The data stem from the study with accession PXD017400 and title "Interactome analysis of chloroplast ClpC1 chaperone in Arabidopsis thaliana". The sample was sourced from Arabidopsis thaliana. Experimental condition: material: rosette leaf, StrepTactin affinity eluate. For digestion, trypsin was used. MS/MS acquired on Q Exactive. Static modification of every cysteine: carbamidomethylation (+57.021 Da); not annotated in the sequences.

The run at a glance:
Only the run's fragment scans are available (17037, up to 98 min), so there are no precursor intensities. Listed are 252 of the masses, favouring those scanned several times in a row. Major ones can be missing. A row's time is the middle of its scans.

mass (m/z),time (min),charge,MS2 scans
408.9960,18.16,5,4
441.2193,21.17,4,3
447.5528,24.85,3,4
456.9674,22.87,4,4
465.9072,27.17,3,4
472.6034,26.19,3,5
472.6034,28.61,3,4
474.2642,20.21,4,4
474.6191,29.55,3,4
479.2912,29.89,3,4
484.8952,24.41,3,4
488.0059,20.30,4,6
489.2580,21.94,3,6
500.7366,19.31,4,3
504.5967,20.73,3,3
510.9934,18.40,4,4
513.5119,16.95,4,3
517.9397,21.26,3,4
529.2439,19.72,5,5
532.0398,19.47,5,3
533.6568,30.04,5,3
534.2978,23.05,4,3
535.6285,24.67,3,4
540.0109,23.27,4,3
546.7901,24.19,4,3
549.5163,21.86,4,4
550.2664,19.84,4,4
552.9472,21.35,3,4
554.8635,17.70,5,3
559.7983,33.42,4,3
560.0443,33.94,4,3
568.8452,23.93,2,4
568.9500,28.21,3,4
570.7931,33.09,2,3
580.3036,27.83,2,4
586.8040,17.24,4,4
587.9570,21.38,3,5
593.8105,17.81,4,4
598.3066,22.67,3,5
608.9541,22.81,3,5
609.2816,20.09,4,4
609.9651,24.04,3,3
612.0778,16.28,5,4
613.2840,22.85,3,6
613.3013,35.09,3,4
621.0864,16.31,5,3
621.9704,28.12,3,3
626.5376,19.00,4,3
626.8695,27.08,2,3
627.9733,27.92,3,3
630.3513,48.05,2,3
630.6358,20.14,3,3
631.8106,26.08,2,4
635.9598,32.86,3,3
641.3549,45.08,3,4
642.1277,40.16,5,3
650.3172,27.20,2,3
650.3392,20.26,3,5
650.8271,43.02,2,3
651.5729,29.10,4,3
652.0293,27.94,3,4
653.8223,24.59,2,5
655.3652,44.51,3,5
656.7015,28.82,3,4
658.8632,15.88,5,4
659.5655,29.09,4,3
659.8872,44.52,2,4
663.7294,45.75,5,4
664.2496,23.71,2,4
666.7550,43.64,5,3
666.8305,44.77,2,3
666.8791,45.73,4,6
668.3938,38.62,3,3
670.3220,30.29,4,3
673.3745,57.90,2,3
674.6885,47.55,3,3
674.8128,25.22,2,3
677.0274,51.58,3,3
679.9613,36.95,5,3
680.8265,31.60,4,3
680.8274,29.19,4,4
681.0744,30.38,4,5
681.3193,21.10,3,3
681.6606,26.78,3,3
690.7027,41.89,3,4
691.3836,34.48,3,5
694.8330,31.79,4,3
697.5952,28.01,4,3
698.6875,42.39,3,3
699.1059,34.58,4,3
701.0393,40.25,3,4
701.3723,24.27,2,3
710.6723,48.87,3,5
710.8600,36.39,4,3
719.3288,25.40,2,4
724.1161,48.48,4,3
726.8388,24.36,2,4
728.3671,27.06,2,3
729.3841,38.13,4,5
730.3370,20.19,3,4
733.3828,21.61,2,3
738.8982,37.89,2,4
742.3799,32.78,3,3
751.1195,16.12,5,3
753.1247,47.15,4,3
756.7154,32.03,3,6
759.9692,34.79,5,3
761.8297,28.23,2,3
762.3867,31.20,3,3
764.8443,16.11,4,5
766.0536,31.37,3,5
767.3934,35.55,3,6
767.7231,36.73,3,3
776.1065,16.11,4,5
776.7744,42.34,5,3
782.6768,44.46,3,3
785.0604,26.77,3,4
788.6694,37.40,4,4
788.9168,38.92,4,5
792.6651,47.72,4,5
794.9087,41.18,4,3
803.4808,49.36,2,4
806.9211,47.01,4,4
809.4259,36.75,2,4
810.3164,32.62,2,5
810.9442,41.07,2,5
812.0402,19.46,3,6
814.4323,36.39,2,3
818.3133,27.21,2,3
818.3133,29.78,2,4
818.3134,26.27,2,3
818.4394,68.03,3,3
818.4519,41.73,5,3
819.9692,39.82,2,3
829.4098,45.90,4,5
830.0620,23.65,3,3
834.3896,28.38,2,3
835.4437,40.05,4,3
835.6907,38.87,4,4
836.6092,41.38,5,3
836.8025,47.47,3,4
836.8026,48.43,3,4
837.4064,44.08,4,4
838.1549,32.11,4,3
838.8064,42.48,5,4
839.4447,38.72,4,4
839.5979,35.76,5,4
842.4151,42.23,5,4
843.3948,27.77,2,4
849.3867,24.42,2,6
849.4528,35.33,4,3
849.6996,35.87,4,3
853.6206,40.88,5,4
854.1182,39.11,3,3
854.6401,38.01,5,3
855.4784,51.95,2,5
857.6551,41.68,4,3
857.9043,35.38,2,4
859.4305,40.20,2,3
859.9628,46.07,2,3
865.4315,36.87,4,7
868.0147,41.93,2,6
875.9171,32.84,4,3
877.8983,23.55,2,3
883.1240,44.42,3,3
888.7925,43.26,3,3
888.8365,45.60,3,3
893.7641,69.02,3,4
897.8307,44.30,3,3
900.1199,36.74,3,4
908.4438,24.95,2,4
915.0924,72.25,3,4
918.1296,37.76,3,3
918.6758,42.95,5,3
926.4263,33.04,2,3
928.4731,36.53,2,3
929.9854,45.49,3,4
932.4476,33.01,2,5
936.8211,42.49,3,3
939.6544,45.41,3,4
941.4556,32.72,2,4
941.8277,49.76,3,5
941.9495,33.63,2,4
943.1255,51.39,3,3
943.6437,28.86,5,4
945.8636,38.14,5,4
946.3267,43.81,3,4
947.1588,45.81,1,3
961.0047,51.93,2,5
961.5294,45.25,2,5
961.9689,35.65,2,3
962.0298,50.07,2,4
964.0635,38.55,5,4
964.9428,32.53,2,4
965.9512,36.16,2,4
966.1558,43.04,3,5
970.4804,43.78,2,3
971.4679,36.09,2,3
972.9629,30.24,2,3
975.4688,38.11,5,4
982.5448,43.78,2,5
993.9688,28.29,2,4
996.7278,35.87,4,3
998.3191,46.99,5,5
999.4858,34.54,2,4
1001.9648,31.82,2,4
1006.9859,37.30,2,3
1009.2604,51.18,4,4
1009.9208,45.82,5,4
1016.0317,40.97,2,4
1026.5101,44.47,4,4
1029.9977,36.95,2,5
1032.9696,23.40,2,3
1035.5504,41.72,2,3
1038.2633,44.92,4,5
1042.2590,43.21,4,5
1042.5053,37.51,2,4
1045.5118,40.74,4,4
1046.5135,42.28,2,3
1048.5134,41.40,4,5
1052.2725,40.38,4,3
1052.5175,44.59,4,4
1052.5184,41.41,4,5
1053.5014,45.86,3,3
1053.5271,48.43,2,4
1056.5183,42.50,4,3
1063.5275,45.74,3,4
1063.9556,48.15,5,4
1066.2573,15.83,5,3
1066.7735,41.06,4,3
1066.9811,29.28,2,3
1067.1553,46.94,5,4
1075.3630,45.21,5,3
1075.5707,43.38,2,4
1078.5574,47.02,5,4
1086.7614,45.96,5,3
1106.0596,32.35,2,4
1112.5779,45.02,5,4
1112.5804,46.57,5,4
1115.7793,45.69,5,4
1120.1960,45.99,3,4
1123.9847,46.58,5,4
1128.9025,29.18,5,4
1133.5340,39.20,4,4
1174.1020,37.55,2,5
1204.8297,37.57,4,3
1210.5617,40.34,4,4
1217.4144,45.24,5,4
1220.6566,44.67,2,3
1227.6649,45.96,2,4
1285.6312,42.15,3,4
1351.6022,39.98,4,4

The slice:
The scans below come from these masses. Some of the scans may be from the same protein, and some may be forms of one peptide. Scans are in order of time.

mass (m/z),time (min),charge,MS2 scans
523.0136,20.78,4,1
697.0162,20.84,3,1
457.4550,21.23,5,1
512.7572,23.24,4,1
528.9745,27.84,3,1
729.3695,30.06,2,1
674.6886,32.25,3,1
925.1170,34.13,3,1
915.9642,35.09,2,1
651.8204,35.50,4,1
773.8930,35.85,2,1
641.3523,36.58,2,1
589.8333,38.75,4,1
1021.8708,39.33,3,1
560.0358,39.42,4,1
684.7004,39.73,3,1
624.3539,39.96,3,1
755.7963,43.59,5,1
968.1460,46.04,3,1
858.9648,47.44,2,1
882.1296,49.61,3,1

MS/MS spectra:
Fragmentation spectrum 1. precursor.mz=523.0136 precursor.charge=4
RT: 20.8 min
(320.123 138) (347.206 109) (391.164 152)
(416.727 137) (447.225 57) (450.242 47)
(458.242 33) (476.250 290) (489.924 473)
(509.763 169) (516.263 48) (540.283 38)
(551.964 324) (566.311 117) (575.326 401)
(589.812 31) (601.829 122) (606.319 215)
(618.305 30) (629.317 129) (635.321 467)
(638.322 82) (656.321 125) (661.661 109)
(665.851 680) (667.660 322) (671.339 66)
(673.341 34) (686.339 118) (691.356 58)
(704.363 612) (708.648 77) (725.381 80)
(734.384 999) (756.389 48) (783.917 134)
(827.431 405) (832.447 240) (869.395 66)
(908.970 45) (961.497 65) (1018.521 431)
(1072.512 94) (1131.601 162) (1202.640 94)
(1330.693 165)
Peak assignments: {"y_14(2+)": 734.384, "y_13(2+)": 665.851, "y_6": 704.363, "y_14(3+)": 489.924, "y_18(3+)": 635.321, "y_9": 1018.521, "y_16(2+)": 827.431, "y_16(3+)": 551.964, "y_4": 476.250, "y_7": 832.447, "y_17(3+)": 606.319, "y_9(2+)": 509.763, "y_13": 1330.693, "y_10": 1131.601, "y_7(2+)": 416.727, "y_15(2+)": 783.917, "y_11(2+)": 601.829, "y_6-H2O": 686.339, "y_10(2+)": 566.311, "y_3": 347.206, "y_11": 1202.640, "y_14-H2O(2+)": 725.381, "b_9-H2O": 869.395, "y_8": 961.497, "y_17(2+)": 908.970, "y_19(3+)": 673.341, "y_4-H2O": 458.242}
Peptide candidates:
1. ANSYSVHGAALGEKEVEATR (confidence 99%)

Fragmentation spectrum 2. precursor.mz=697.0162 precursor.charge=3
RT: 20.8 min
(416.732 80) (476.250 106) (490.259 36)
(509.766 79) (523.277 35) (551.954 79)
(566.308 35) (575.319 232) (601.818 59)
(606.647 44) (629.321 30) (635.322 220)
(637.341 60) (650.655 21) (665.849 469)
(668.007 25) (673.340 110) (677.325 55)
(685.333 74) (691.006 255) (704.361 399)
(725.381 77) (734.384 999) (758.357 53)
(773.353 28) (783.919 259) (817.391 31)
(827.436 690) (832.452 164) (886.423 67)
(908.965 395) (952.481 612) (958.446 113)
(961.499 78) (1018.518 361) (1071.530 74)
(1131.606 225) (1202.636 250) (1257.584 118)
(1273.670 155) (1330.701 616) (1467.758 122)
The same neutral mass as scan 1, at another charge and at about the same time. Shared peaks include that scan's y_13, y_13(2+), y_14(2+), y_15(2+), y_16(2+), y_17(2+), y_18(3+) and y_19(3+).
Peak assignments: {"y_14(2+)": 734.384, "y_16(2+)": 827.436, "y_13": 1330.701, "y_18(2+)": 952.481, "y_13(2+)": 665.849, "y_6": 704.361, "y_17(2+)": 908.965, "y_9": 1018.518, "y_15(2+)": 783.919, "precursor-H2O(3+)": 691.006, "y_11": 1202.636, "y_5": 575.319, "y_10": 1131.606, "y_18(3+)": 635.322, "y_7": 832.452, "y_12": 1273.670, "y_14": 1467.758, "b_13": 1257.584, "b_10": 958.446, "y_19(3+)": 673.340, "y_4": 476.250, "y_7(2+)": 416.732, "y_9(2+)": 509.766, "y_8": 961.499, "y_14-H2O(2+)": 725.381, "b_11": 1071.530, "y_12(2+)": 637.341, "y_11(2+)": 601.818, "y_10(2+)": 566.308}
Peptide candidates:
1. ANSYSVHGAALGEKEVEATR (confidence 99%)

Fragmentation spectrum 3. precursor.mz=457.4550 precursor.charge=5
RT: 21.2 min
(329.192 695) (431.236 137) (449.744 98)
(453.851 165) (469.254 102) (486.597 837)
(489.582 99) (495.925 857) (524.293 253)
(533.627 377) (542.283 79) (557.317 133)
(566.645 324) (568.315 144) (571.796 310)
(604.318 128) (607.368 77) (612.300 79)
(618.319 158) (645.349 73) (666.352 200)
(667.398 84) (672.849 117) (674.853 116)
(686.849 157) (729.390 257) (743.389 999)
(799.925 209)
Peak assignments: {"b_12(2+)": 743.389, "b_12(3+)": 495.925, "y_3": 329.192, "b_13(3+)": 533.627, "b_14(3+)": 566.645, "b_13(2+)": 799.925, "b_11-NH3(2+)": 666.352, "precursor-H2O(5+)": 453.851, "y_6-H2O": 568.315, "b_11(2+)": 674.853, "y_5-H2O": 469.254, "y_7-H2O": 667.398, "b_5": 607.368}
Peptide candidates:
1. IHKDLLKNECPHIVVGTPGR (confidence 75%)
2. another sequence or form (confidence 25%)

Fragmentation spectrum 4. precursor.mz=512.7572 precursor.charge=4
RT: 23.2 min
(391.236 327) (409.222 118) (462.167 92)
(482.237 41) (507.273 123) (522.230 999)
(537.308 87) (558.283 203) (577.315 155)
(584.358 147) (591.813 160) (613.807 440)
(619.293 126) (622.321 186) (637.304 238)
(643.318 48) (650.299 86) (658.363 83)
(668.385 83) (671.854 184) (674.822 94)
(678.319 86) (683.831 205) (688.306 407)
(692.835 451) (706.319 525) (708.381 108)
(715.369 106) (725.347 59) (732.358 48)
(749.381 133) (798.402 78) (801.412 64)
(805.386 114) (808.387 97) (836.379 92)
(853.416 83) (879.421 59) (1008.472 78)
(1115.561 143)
Peak assignments: {"b_4": 522.230, "b_6": 706.319, "y_10-NH3(2+)": 613.807, "b_6-H2O": 688.306, "y_3": 391.236, "y_9(2+)": 558.283, "y_10(2+)": 622.321, "y_11(2+)": 671.854, "y_4": 577.315, "y_9": 1115.561, "b_5": 619.293, "b_7": 805.386, "y_12(2+)": 715.369, "y_6": 801.412}
Peptide candidates:
1. RYSDPSVQADKSHWPFK (confidence 99%)

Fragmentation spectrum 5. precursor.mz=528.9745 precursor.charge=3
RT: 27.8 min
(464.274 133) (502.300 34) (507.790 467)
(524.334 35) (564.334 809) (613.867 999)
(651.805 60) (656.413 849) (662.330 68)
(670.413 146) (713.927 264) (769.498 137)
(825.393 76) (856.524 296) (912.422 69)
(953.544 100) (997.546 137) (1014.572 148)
Peak assignments: {"y_11(2+)": 613.867, "y_10(2+)": 564.334, "y_9(2+)": 507.790, "y_13(2+)": 713.927, "y_9": 1014.572, "y_12(2+)": 670.413, "y_9-NH3": 997.546, "y_8(2+)": 464.274, "y_4-NH3": 524.334}
Peptide candidates:
1. ASSIVISGTDIIRPR (confidence 90%)

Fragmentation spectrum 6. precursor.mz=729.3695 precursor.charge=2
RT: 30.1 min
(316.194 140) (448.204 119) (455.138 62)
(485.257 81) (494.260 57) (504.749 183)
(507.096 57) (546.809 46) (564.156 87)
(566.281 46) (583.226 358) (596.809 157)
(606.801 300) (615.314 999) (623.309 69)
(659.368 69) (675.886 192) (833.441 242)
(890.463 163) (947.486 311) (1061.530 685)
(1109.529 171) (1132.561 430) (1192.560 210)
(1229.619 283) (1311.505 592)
Peak assignments: {"y_12(2+)": 615.314, "y_10": 1061.530, "y_11": 1132.561, "y_9": 947.486, "y_12-NH3(2+)": 606.801, "y_12": 1229.619, "y_7": 833.441, "y_8": 890.463, "y_5": 623.309, "y_4": 494.260}
Peptide candidates:
1. EVPANGGPLEEFAK (confidence 99%)

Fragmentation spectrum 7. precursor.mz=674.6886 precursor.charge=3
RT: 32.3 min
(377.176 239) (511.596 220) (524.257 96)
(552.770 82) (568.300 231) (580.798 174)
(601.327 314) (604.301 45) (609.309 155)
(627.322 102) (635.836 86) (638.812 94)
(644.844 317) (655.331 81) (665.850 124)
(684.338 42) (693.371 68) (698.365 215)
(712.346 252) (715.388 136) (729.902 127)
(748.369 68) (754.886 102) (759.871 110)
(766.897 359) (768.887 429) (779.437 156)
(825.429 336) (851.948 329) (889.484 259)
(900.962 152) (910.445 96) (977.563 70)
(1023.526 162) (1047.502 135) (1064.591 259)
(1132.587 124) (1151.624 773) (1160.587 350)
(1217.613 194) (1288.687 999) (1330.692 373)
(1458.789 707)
Peak assignments: {"b_14(2+)": 768.887, "y_13(2+)": 766.897, "b_15(2+)": 825.429, "y_15(2+)": 851.948, "y_16(3+)": 601.327, "b_16(2+)": 889.484, "b_13(2+)": 712.346, "b_4": 377.176, "y_15(3+)": 568.300, "y_12(2+)": 698.365, "b_6-H2O": 609.309, "b_14-H2O(2+)": 759.871, "b_6": 627.322, "b_12(2+)": 638.812}
Peptide candidates:
1. GYVGIHSSGFRDFLLKPE (confidence 99%)

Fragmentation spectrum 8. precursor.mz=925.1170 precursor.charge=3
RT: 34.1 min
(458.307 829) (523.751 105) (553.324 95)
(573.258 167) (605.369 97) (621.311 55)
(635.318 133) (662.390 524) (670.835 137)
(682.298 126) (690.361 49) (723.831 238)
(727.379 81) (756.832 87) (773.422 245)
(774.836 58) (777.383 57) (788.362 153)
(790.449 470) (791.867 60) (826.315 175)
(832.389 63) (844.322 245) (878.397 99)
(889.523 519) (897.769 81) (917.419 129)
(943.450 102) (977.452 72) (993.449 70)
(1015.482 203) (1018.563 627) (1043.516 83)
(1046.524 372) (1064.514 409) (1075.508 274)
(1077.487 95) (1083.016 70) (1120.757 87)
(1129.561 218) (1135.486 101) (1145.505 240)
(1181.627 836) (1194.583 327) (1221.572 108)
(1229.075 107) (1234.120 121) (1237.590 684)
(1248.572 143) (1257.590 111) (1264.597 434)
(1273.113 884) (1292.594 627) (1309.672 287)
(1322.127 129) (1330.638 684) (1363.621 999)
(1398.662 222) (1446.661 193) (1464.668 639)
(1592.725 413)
Peak assignments: {"b_12": 1363.621, "y_22(2+)": 1273.113, "y_10": 1181.627, "y_21(2+)": 1237.590, "y_23(2+)": 1330.638, "b_13": 1464.668, "b_11": 1292.594, "y_9": 1018.563, "y_6": 662.390, "y_8": 889.523, "y_7": 790.449, "y_22-NH3(2+)": 1264.597, "b_14": 1592.725, "y_11": 1309.672, "y_7-NH3": 773.422, "b_10": 1145.505, "b_13-H2O(2+)": 723.831, "y_19(2+)": 1129.561, "b_13-H2O": 1446.661, "b_10(2+)": 573.258, "b_14-NH3(2+)": 788.362, "b_22-H2O(2+)": 1248.572, "y_23-NH3(2+)": 1322.127, "b_22(2+)": 1257.590, "y_21-NH3(2+)": 1229.075, "b_15(2+)": 878.397, "y_5": 605.369}
Peptide candidates:
1. IDASEETNREFATQYEVQGFPTIK (confidence 99%)

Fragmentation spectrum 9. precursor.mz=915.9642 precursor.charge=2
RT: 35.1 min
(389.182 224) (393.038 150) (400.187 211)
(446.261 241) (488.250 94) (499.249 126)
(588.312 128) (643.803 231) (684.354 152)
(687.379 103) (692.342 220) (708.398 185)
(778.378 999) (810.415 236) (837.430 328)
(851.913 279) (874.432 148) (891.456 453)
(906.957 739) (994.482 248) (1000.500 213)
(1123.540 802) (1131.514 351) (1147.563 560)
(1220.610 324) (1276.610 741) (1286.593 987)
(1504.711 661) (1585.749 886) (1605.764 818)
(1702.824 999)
Peak assignments: {"y_14": 1702.824, "b_10": 1286.593, "b_13": 1585.749, "y_13": 1605.764, "b_9": 1123.540, "y_10": 1276.610, "precursor-H2O(2+)": 906.957, "y_12": 1504.711, "y_9": 1147.563, "y_7": 837.430, "y_14(2+)": 851.913, "b_8": 994.482, "y_4": 446.261, "b_10(2+)": 643.803, "y_8": 1000.500, "y_6": 708.398, "b_6": 684.354}
Peptide candidates:
1. KPTDIEFYEYVEAVK (confidence 99%)

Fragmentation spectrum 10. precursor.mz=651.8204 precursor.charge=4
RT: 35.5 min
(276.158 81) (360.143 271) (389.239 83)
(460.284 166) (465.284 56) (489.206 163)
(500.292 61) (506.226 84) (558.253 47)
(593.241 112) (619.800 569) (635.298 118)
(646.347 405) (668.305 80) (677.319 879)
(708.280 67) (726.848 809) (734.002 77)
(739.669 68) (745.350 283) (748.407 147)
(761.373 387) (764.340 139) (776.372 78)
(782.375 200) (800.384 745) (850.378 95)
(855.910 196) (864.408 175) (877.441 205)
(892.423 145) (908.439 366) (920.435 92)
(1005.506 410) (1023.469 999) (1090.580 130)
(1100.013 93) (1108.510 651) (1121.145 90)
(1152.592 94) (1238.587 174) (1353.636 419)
Peak assignments: {"y_9": 1023.469, "y_12(2+)": 677.319, "y_13(2+)": 726.848, "y_14(2+)": 800.384, "b_19(2+)": 1108.510, "y_11(2+)": 619.800, "y_12": 1353.636, "b_8": 1005.506, "y_6": 646.347, "y_7": 761.373, "y_8": 908.439, "b_7": 877.441, "y_15-NH3(2+)": 855.910, "y_15(2+)": 864.408, "y_11": 1238.587, "y_4": 460.284, "b_6": 748.407, "b_9": 1152.592, "b_19-NH3(2+)": 1100.013, "y_16-NH3(2+)": 920.435, "internal KDFD": 506.226, "y_3": 389.239, "y_2": 276.158, "y_12-H2O(2+)": 668.305}
Peptide candidates:
1. LFKPFDEQFVDSKDFDGEALEK (confidence 99%)

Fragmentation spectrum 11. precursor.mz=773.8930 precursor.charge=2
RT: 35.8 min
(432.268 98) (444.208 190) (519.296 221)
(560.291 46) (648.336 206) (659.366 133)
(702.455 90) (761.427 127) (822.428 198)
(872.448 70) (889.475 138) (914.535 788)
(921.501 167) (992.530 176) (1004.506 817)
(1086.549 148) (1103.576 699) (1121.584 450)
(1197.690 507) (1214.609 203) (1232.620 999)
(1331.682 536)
Peak assignments: {"y_10": 1232.620, "y_8": 1004.506, "y_9": 1103.576, "y_11": 1331.682, "y_4": 519.296, "y_5": 648.336, "y_10-H2O": 1214.609, "b_4": 444.208, "y_9-NH3": 1086.549, "y_7": 889.475, "y_6": 761.427, "y_3": 432.268, "y_7-NH3": 872.448}
Peptide candidates:
1. TNVEVDQIESWVK (confidence 99%)

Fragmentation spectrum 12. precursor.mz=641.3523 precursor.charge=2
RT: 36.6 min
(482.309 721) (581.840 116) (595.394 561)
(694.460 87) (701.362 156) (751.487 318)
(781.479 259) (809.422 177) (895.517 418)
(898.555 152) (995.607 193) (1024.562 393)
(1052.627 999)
Peak assignments: {"y_4": 482.309, "y_5": 595.394, "y_7": 895.517, "y_8": 1024.562, "y_6": 781.479}
Peptide candidates:
1. ASVENWLPLPR (confidence 99%)

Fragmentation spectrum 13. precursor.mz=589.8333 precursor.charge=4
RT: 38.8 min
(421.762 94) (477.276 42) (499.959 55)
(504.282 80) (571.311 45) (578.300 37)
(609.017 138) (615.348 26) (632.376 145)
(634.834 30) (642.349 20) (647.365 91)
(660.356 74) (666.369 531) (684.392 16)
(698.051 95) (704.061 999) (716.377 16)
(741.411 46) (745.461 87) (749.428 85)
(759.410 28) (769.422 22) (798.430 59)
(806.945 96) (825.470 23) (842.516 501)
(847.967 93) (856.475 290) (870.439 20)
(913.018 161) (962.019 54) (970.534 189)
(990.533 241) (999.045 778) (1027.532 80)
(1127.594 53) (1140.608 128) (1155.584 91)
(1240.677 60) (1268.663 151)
Peak assignments: {"y_19(3+)": 704.061, "y_18(2+)": 999.045, "y_18(3+)": 666.369, "y_7": 842.516, "y_15(2+)": 856.475, "y_18-NH3(2+)": 990.533, "y_17(2+)": 970.534, "y_16(2+)": 913.018, "y_5": 632.376, "y_16(3+)": 609.017, "y_14(2+)": 806.945, "y_7(2+)": 421.762, "y_15-NH3(2+)": 847.967, "y_17(3+)": 647.365, "y_6": 745.461, "y_13(2+)": 749.428, "y_4": 504.282, "y_14-NH3(2+)": 798.430, "y_13(3+)": 499.959, "y_17-NH3(2+)": 962.019, "y_10(2+)": 571.311, "y_8-NH3(2+)": 477.276, "y_5-NH3": 615.348, "y_7-NH3": 825.470}
Peptide candidates:
1. FVIGDIVDRLSGNQPLKESLR (confidence 99%)

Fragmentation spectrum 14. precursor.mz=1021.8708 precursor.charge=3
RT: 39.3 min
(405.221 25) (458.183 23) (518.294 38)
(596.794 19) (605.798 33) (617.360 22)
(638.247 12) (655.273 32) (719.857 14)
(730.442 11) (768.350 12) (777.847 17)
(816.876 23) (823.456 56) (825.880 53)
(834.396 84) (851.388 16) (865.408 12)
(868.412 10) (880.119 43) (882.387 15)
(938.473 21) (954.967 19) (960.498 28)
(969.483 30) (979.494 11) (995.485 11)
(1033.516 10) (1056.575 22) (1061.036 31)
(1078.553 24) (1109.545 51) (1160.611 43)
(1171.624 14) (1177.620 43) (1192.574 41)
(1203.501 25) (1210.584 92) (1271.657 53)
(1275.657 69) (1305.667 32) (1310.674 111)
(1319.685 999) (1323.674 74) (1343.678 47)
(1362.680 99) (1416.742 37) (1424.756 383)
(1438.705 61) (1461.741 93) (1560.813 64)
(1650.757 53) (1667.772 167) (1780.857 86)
Peak assignments: {"y_25(2+)": 1319.685, "y_27(2+)": 1424.756, "y_25-H2O(2+)": 1310.674, "y_13": 1362.680, "y_14": 1461.741, "y_12": 1275.657, "y_15": 1560.813, "y_11": 1160.611, "y_5": 518.294, "internal PAENNE": 655.273, "y_9": 960.498, "y_6": 617.360, "y_10-NH3": 1056.575, "y_7": 730.442}
Peptide candidates:
1. SQPIPAENNEPVKVVVSDSLDDIVLNSGK (confidence 90%)

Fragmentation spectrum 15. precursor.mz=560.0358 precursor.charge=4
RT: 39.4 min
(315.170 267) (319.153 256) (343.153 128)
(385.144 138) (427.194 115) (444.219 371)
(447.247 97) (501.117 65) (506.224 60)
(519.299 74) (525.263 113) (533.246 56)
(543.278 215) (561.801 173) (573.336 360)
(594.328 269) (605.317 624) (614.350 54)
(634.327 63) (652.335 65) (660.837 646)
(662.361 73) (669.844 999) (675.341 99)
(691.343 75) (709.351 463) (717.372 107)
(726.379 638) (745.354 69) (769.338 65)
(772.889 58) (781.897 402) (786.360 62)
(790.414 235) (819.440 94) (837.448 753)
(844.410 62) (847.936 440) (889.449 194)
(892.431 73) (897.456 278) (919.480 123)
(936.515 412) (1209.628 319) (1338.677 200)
Peak assignments: {"y_11(2+)": 669.844, "y_7": 837.448, "y_11-H2O(2+)": 660.837, "y_12(2+)": 726.379, "y_10(2+)": 605.317, "y_6": 709.351, "y_14(2+)": 847.936, "y_8": 936.515, "y_13-NH3(2+)": 781.897, "y_10": 1209.628, "y_15(2+)": 897.456, "y_5": 594.328, "b_3": 315.170, "y_13(2+)": 790.414, "b_5": 543.278, "y_11": 1338.677, "y_9(2+)": 561.801, "y_8-NH3": 919.480, "b_5-H2O": 525.263, "y_12-H2O(2+)": 717.372, "y_7-H2O": 819.440, "y_6-H2O": 691.343, "b_7-NH3": 769.338, "b_7": 786.360, "internal DFKD": 506.224}
Peptide candidates:
1. TNVEVDQIESWVKDFKDGK (confidence 99%)

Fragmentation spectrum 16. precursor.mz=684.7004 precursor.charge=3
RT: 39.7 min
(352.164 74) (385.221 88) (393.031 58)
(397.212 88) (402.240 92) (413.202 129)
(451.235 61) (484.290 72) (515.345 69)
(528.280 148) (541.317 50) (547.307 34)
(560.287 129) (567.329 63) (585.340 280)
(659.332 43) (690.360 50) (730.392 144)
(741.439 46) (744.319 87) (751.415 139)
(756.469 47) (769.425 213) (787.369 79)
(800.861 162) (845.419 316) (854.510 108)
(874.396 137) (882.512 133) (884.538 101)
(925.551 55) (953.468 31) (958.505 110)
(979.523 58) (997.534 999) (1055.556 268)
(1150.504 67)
Peak assignments: {"b_9": 997.534, "y_8": 845.419, "b_5": 585.340, "y_10": 1055.556, "b_7": 769.425, "y_10(2+)": 528.280, "y_7": 730.392, "b_7-H2O": 751.415, "b_8": 882.512, "internal DVTP": 413.202, "y_5": 560.287, "y_9": 958.505, "a_8": 854.510, "b_3": 385.221, "b_4": 484.290, "b_5-H2O": 567.329, "b_9-H2O": 979.523, "b_13(2+)": 690.360}
Peptide candidates:
1. RIDVTPSLDPLDGLYIGAH (confidence 99%)

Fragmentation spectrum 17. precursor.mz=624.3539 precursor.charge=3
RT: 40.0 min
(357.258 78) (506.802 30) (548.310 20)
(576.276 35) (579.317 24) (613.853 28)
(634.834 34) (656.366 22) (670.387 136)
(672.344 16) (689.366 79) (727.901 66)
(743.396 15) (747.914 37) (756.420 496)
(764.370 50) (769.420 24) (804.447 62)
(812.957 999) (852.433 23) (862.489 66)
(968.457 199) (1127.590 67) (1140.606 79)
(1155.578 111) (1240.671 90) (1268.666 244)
Against scan 13, the neutral mass is about 485.26 Da lighter. Moved by the same mass, divided by the ion's charge: that scan's y_13(2+) to 506.802 (y_9(2+) here), y_15(2+) to 613.853 (y_11(2+) here), y_16(2+) to 670.387 (y_12(2+) here), y_17(2+) to 727.901 (y_13(2+) here), y_18(2+) to 756.420 (y_14(2+) here).
Peak assignments: {"y_15(2+)": 812.957, "y_14(2+)": 756.420, "y_12(2+)": 670.387, "y_16(2+)": 862.489, "y_13(2+)": 727.901, "y_15-NH3(2+)": 804.447, "y_14-NH3(2+)": 747.914, "y_9(2+)": 506.802, "y_11(2+)": 613.853, "y_6": 656.366, "y_7": 743.396}
Peptide candidates:
1. FVIGDIVDRLSGNQPLK (confidence 99%)

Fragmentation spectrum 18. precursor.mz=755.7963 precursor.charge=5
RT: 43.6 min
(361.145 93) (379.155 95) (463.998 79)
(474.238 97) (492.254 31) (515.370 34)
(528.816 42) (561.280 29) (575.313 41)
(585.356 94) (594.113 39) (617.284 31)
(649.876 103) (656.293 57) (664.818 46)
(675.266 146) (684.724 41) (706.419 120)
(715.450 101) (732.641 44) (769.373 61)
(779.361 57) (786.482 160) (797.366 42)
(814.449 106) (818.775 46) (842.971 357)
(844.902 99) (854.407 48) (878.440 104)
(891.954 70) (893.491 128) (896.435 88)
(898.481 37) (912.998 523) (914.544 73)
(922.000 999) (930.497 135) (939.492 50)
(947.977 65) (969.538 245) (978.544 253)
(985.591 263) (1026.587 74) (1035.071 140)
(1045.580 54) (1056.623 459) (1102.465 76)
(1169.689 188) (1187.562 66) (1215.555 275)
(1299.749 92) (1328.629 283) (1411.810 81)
Peak assignments: {"y_18(2+)": 922.000, "y_18-H2O(2+)": 912.998, "y_10": 1056.623, "y_16(2+)": 842.971, "y_9": 985.591, "y_19(2+)": 978.544, "y_19-H2O(2+)": 969.538, "y_11": 1169.689, "y_7": 786.482, "y_20(2+)": 1035.071, "y_17(2+)": 893.491, "y_13(2+)": 706.419, "y_15(2+)": 814.449, "y_12(2+)": 649.876, "y_6": 715.450, "b_17-H2O(2+)": 844.902, "b_5-H2O": 474.238, "b_4": 379.155, "y_11(2+)": 585.356, "b_4-H2O": 361.145, "y_13": 1411.810, "y_20-NH3(2+)": 1026.587, "y_8": 914.544, "b_16(2+)": 797.366, "y_10(2+)": 528.816, "y_4": 515.370, "b_5": 492.254}
Peptide candidates:
1. GGYTISDDSSGNKPDVILIGTGSELEIAAQAAEVLRK (confidence 99%)

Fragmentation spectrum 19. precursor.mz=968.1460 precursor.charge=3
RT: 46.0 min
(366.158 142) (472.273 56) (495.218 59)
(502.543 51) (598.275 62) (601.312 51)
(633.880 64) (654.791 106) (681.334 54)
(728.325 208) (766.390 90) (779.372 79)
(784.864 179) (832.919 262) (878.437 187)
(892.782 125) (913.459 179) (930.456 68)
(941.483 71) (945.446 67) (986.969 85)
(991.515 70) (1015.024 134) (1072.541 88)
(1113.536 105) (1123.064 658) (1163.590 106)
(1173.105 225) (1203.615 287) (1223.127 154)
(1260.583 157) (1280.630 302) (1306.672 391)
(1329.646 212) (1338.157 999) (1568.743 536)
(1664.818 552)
Peak assignments: {"y_23(2+)": 1338.157, "y_19(2+)": 1123.064, "y_22(2+)": 1280.630, "y_23-NH3(2+)": 1329.646, "y_8": 913.459, "y_11": 1260.583, "y_21(2+)": 1223.127, "y_17(2+)": 1015.024, "y_20-H2O(2+)": 1163.590, "y_10": 1113.536, "y_7": 766.390, "y_18(2+)": 1072.541, "b_17-NH3(2+)": 986.969, "y_16-H2O(2+)": 941.483, "y_4": 495.218}
Peptide candidates:
1. NLDDTVTDEKLRELFAEFGTITSCK (confidence 90%)

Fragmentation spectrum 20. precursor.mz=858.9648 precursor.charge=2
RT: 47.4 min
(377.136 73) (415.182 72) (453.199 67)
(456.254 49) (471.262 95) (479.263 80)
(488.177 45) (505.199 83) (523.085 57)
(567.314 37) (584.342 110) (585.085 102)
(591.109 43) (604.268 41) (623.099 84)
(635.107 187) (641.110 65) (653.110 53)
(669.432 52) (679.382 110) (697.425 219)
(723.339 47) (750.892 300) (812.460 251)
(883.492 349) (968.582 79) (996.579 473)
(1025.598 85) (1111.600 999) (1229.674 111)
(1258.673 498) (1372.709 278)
Peak assignments: {"b_10": 1111.600, "b_11": 1258.673, "b_9": 996.579, "b_8": 883.492, "b_13(2+)": 750.892, "b_12": 1372.709, "b_7": 812.460, "b_6": 697.425, "b_5": 584.342, "b_4": 471.262, "a_9": 968.582, "internal DALD": 415.182, "a_6": 669.432, "b_5-NH3": 567.314}
Peptide candidates:
1. KLNDLLDALDFNQVV (confidence 99%)

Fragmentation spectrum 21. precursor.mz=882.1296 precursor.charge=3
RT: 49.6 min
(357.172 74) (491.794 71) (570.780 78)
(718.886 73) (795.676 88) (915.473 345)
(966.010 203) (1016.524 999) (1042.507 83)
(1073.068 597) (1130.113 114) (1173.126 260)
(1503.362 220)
Peak assignments: {"y_18(2+)": 1016.524, "y_19(2+)": 1073.068, "y_16(2+)": 915.473, "y_21(2+)": 1173.126, "y_17(2+)": 966.010}
Peptide candidates:
1. SDPSLLTTPSLSFFRDYLESLGAK (confidence 60%)
2. another sequence or form (confidence 40%)

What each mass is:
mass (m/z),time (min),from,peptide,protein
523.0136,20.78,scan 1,ANSYSVHGAALGEKEVEATR,TKL-1 (or a close relative)
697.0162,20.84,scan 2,ANSYSVHGAALGEKEVEATR,TKL-1 (or a close relative)
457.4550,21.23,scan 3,IHKDLLKNECPHIVVGTPGR (uncertain),"RH56, if the peptide is right"
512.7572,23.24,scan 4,RYSDPSVQADKSHWPFK,HSP70-4
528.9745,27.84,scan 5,ASSIVISGTDIIRPR,FAH
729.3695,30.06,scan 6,EVPANGGPLEEFAK,HSD5
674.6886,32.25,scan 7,GYVGIHSSGFRDFLLKPE,RH56
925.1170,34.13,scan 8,IDASEETNREFATQYEVQGFPTIK,PDIL1-1
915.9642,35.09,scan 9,KPTDIEFYEYVEAVK,EX1
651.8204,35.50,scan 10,LFKPFDEQFVDSKDFDGEALEK,PDIL1-1
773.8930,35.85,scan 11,TNVEVDQIESWVK,PDIL1-1
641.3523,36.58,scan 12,ASVENWLPLPR,HSD5
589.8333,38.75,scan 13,FVIGDIVDRLSGNQPLKESLR,EX1
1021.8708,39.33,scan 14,SQPIPAENNEPVKVVVSDSLDDIVLNSGK,PDIL1-1
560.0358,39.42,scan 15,TNVEVDQIESWVKDFKDGK,PDIL1-1
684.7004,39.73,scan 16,RIDVTPSLDPLDGLYIGAH,EX1
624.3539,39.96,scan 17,FVIGDIVDRLSGNQPLK,EX1
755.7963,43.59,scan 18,GGYTISDDSSGNKPDVILIGTGSELEIAAQAAEVLRK,TKL-1
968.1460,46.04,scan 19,NLDDTVTDEKLRELFAEFGTITSCK,PAB4
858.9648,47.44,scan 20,KLNDLLDALDFNQVV,RH56 (or a close relative)
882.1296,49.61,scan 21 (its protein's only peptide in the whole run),SDPSLLTTPSLSFFRDYLESLGAK (uncertain),"At4g22670, if the peptide is right (rests on one peptide)"

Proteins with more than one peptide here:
- Scans 1, 2 and 18: 2 peptides of Transketolase-1, chloroplastic (TKL-1, Q8RWV0). These scans cover residues 334-353 and 615-651 of its 741 residues. 1 of the peptides could also come from a close relative.
- Scans 6 and 12: 2 peptides of 11-beta-hydroxysteroid dehydrogenase-like 5 (HSD5, Q9T0G0). These scans cover residues 185-195 and 255-268 of its 389 residues.
- Scans 7 and 20: 2 peptides of DEAD-box ATP-dependent RNA helicase 56 (RH56, Q9LFN6). These scans cover residues 39-56 and 278-292 of its 427 residues. 1 of the peptides could also come from a close relative. Scan 3 may belong here too.
- Scans 8, 10, 11, 14 and 15: 5 peptides of Protein disulfide isomerase-like 1-1 (PDIL1-1, Q9XI01). These scans cover residues 88-111, 215-236, 340-358 and 365-393 of its 501 residues.
- Scans 9, 13, 16 and 17: 4 peptides of Protein EXECUTER 1, chloroplastic (EX1, Q93YW0). These scans cover residues 413-433, 530-548 and 573-587 of its 684 residues.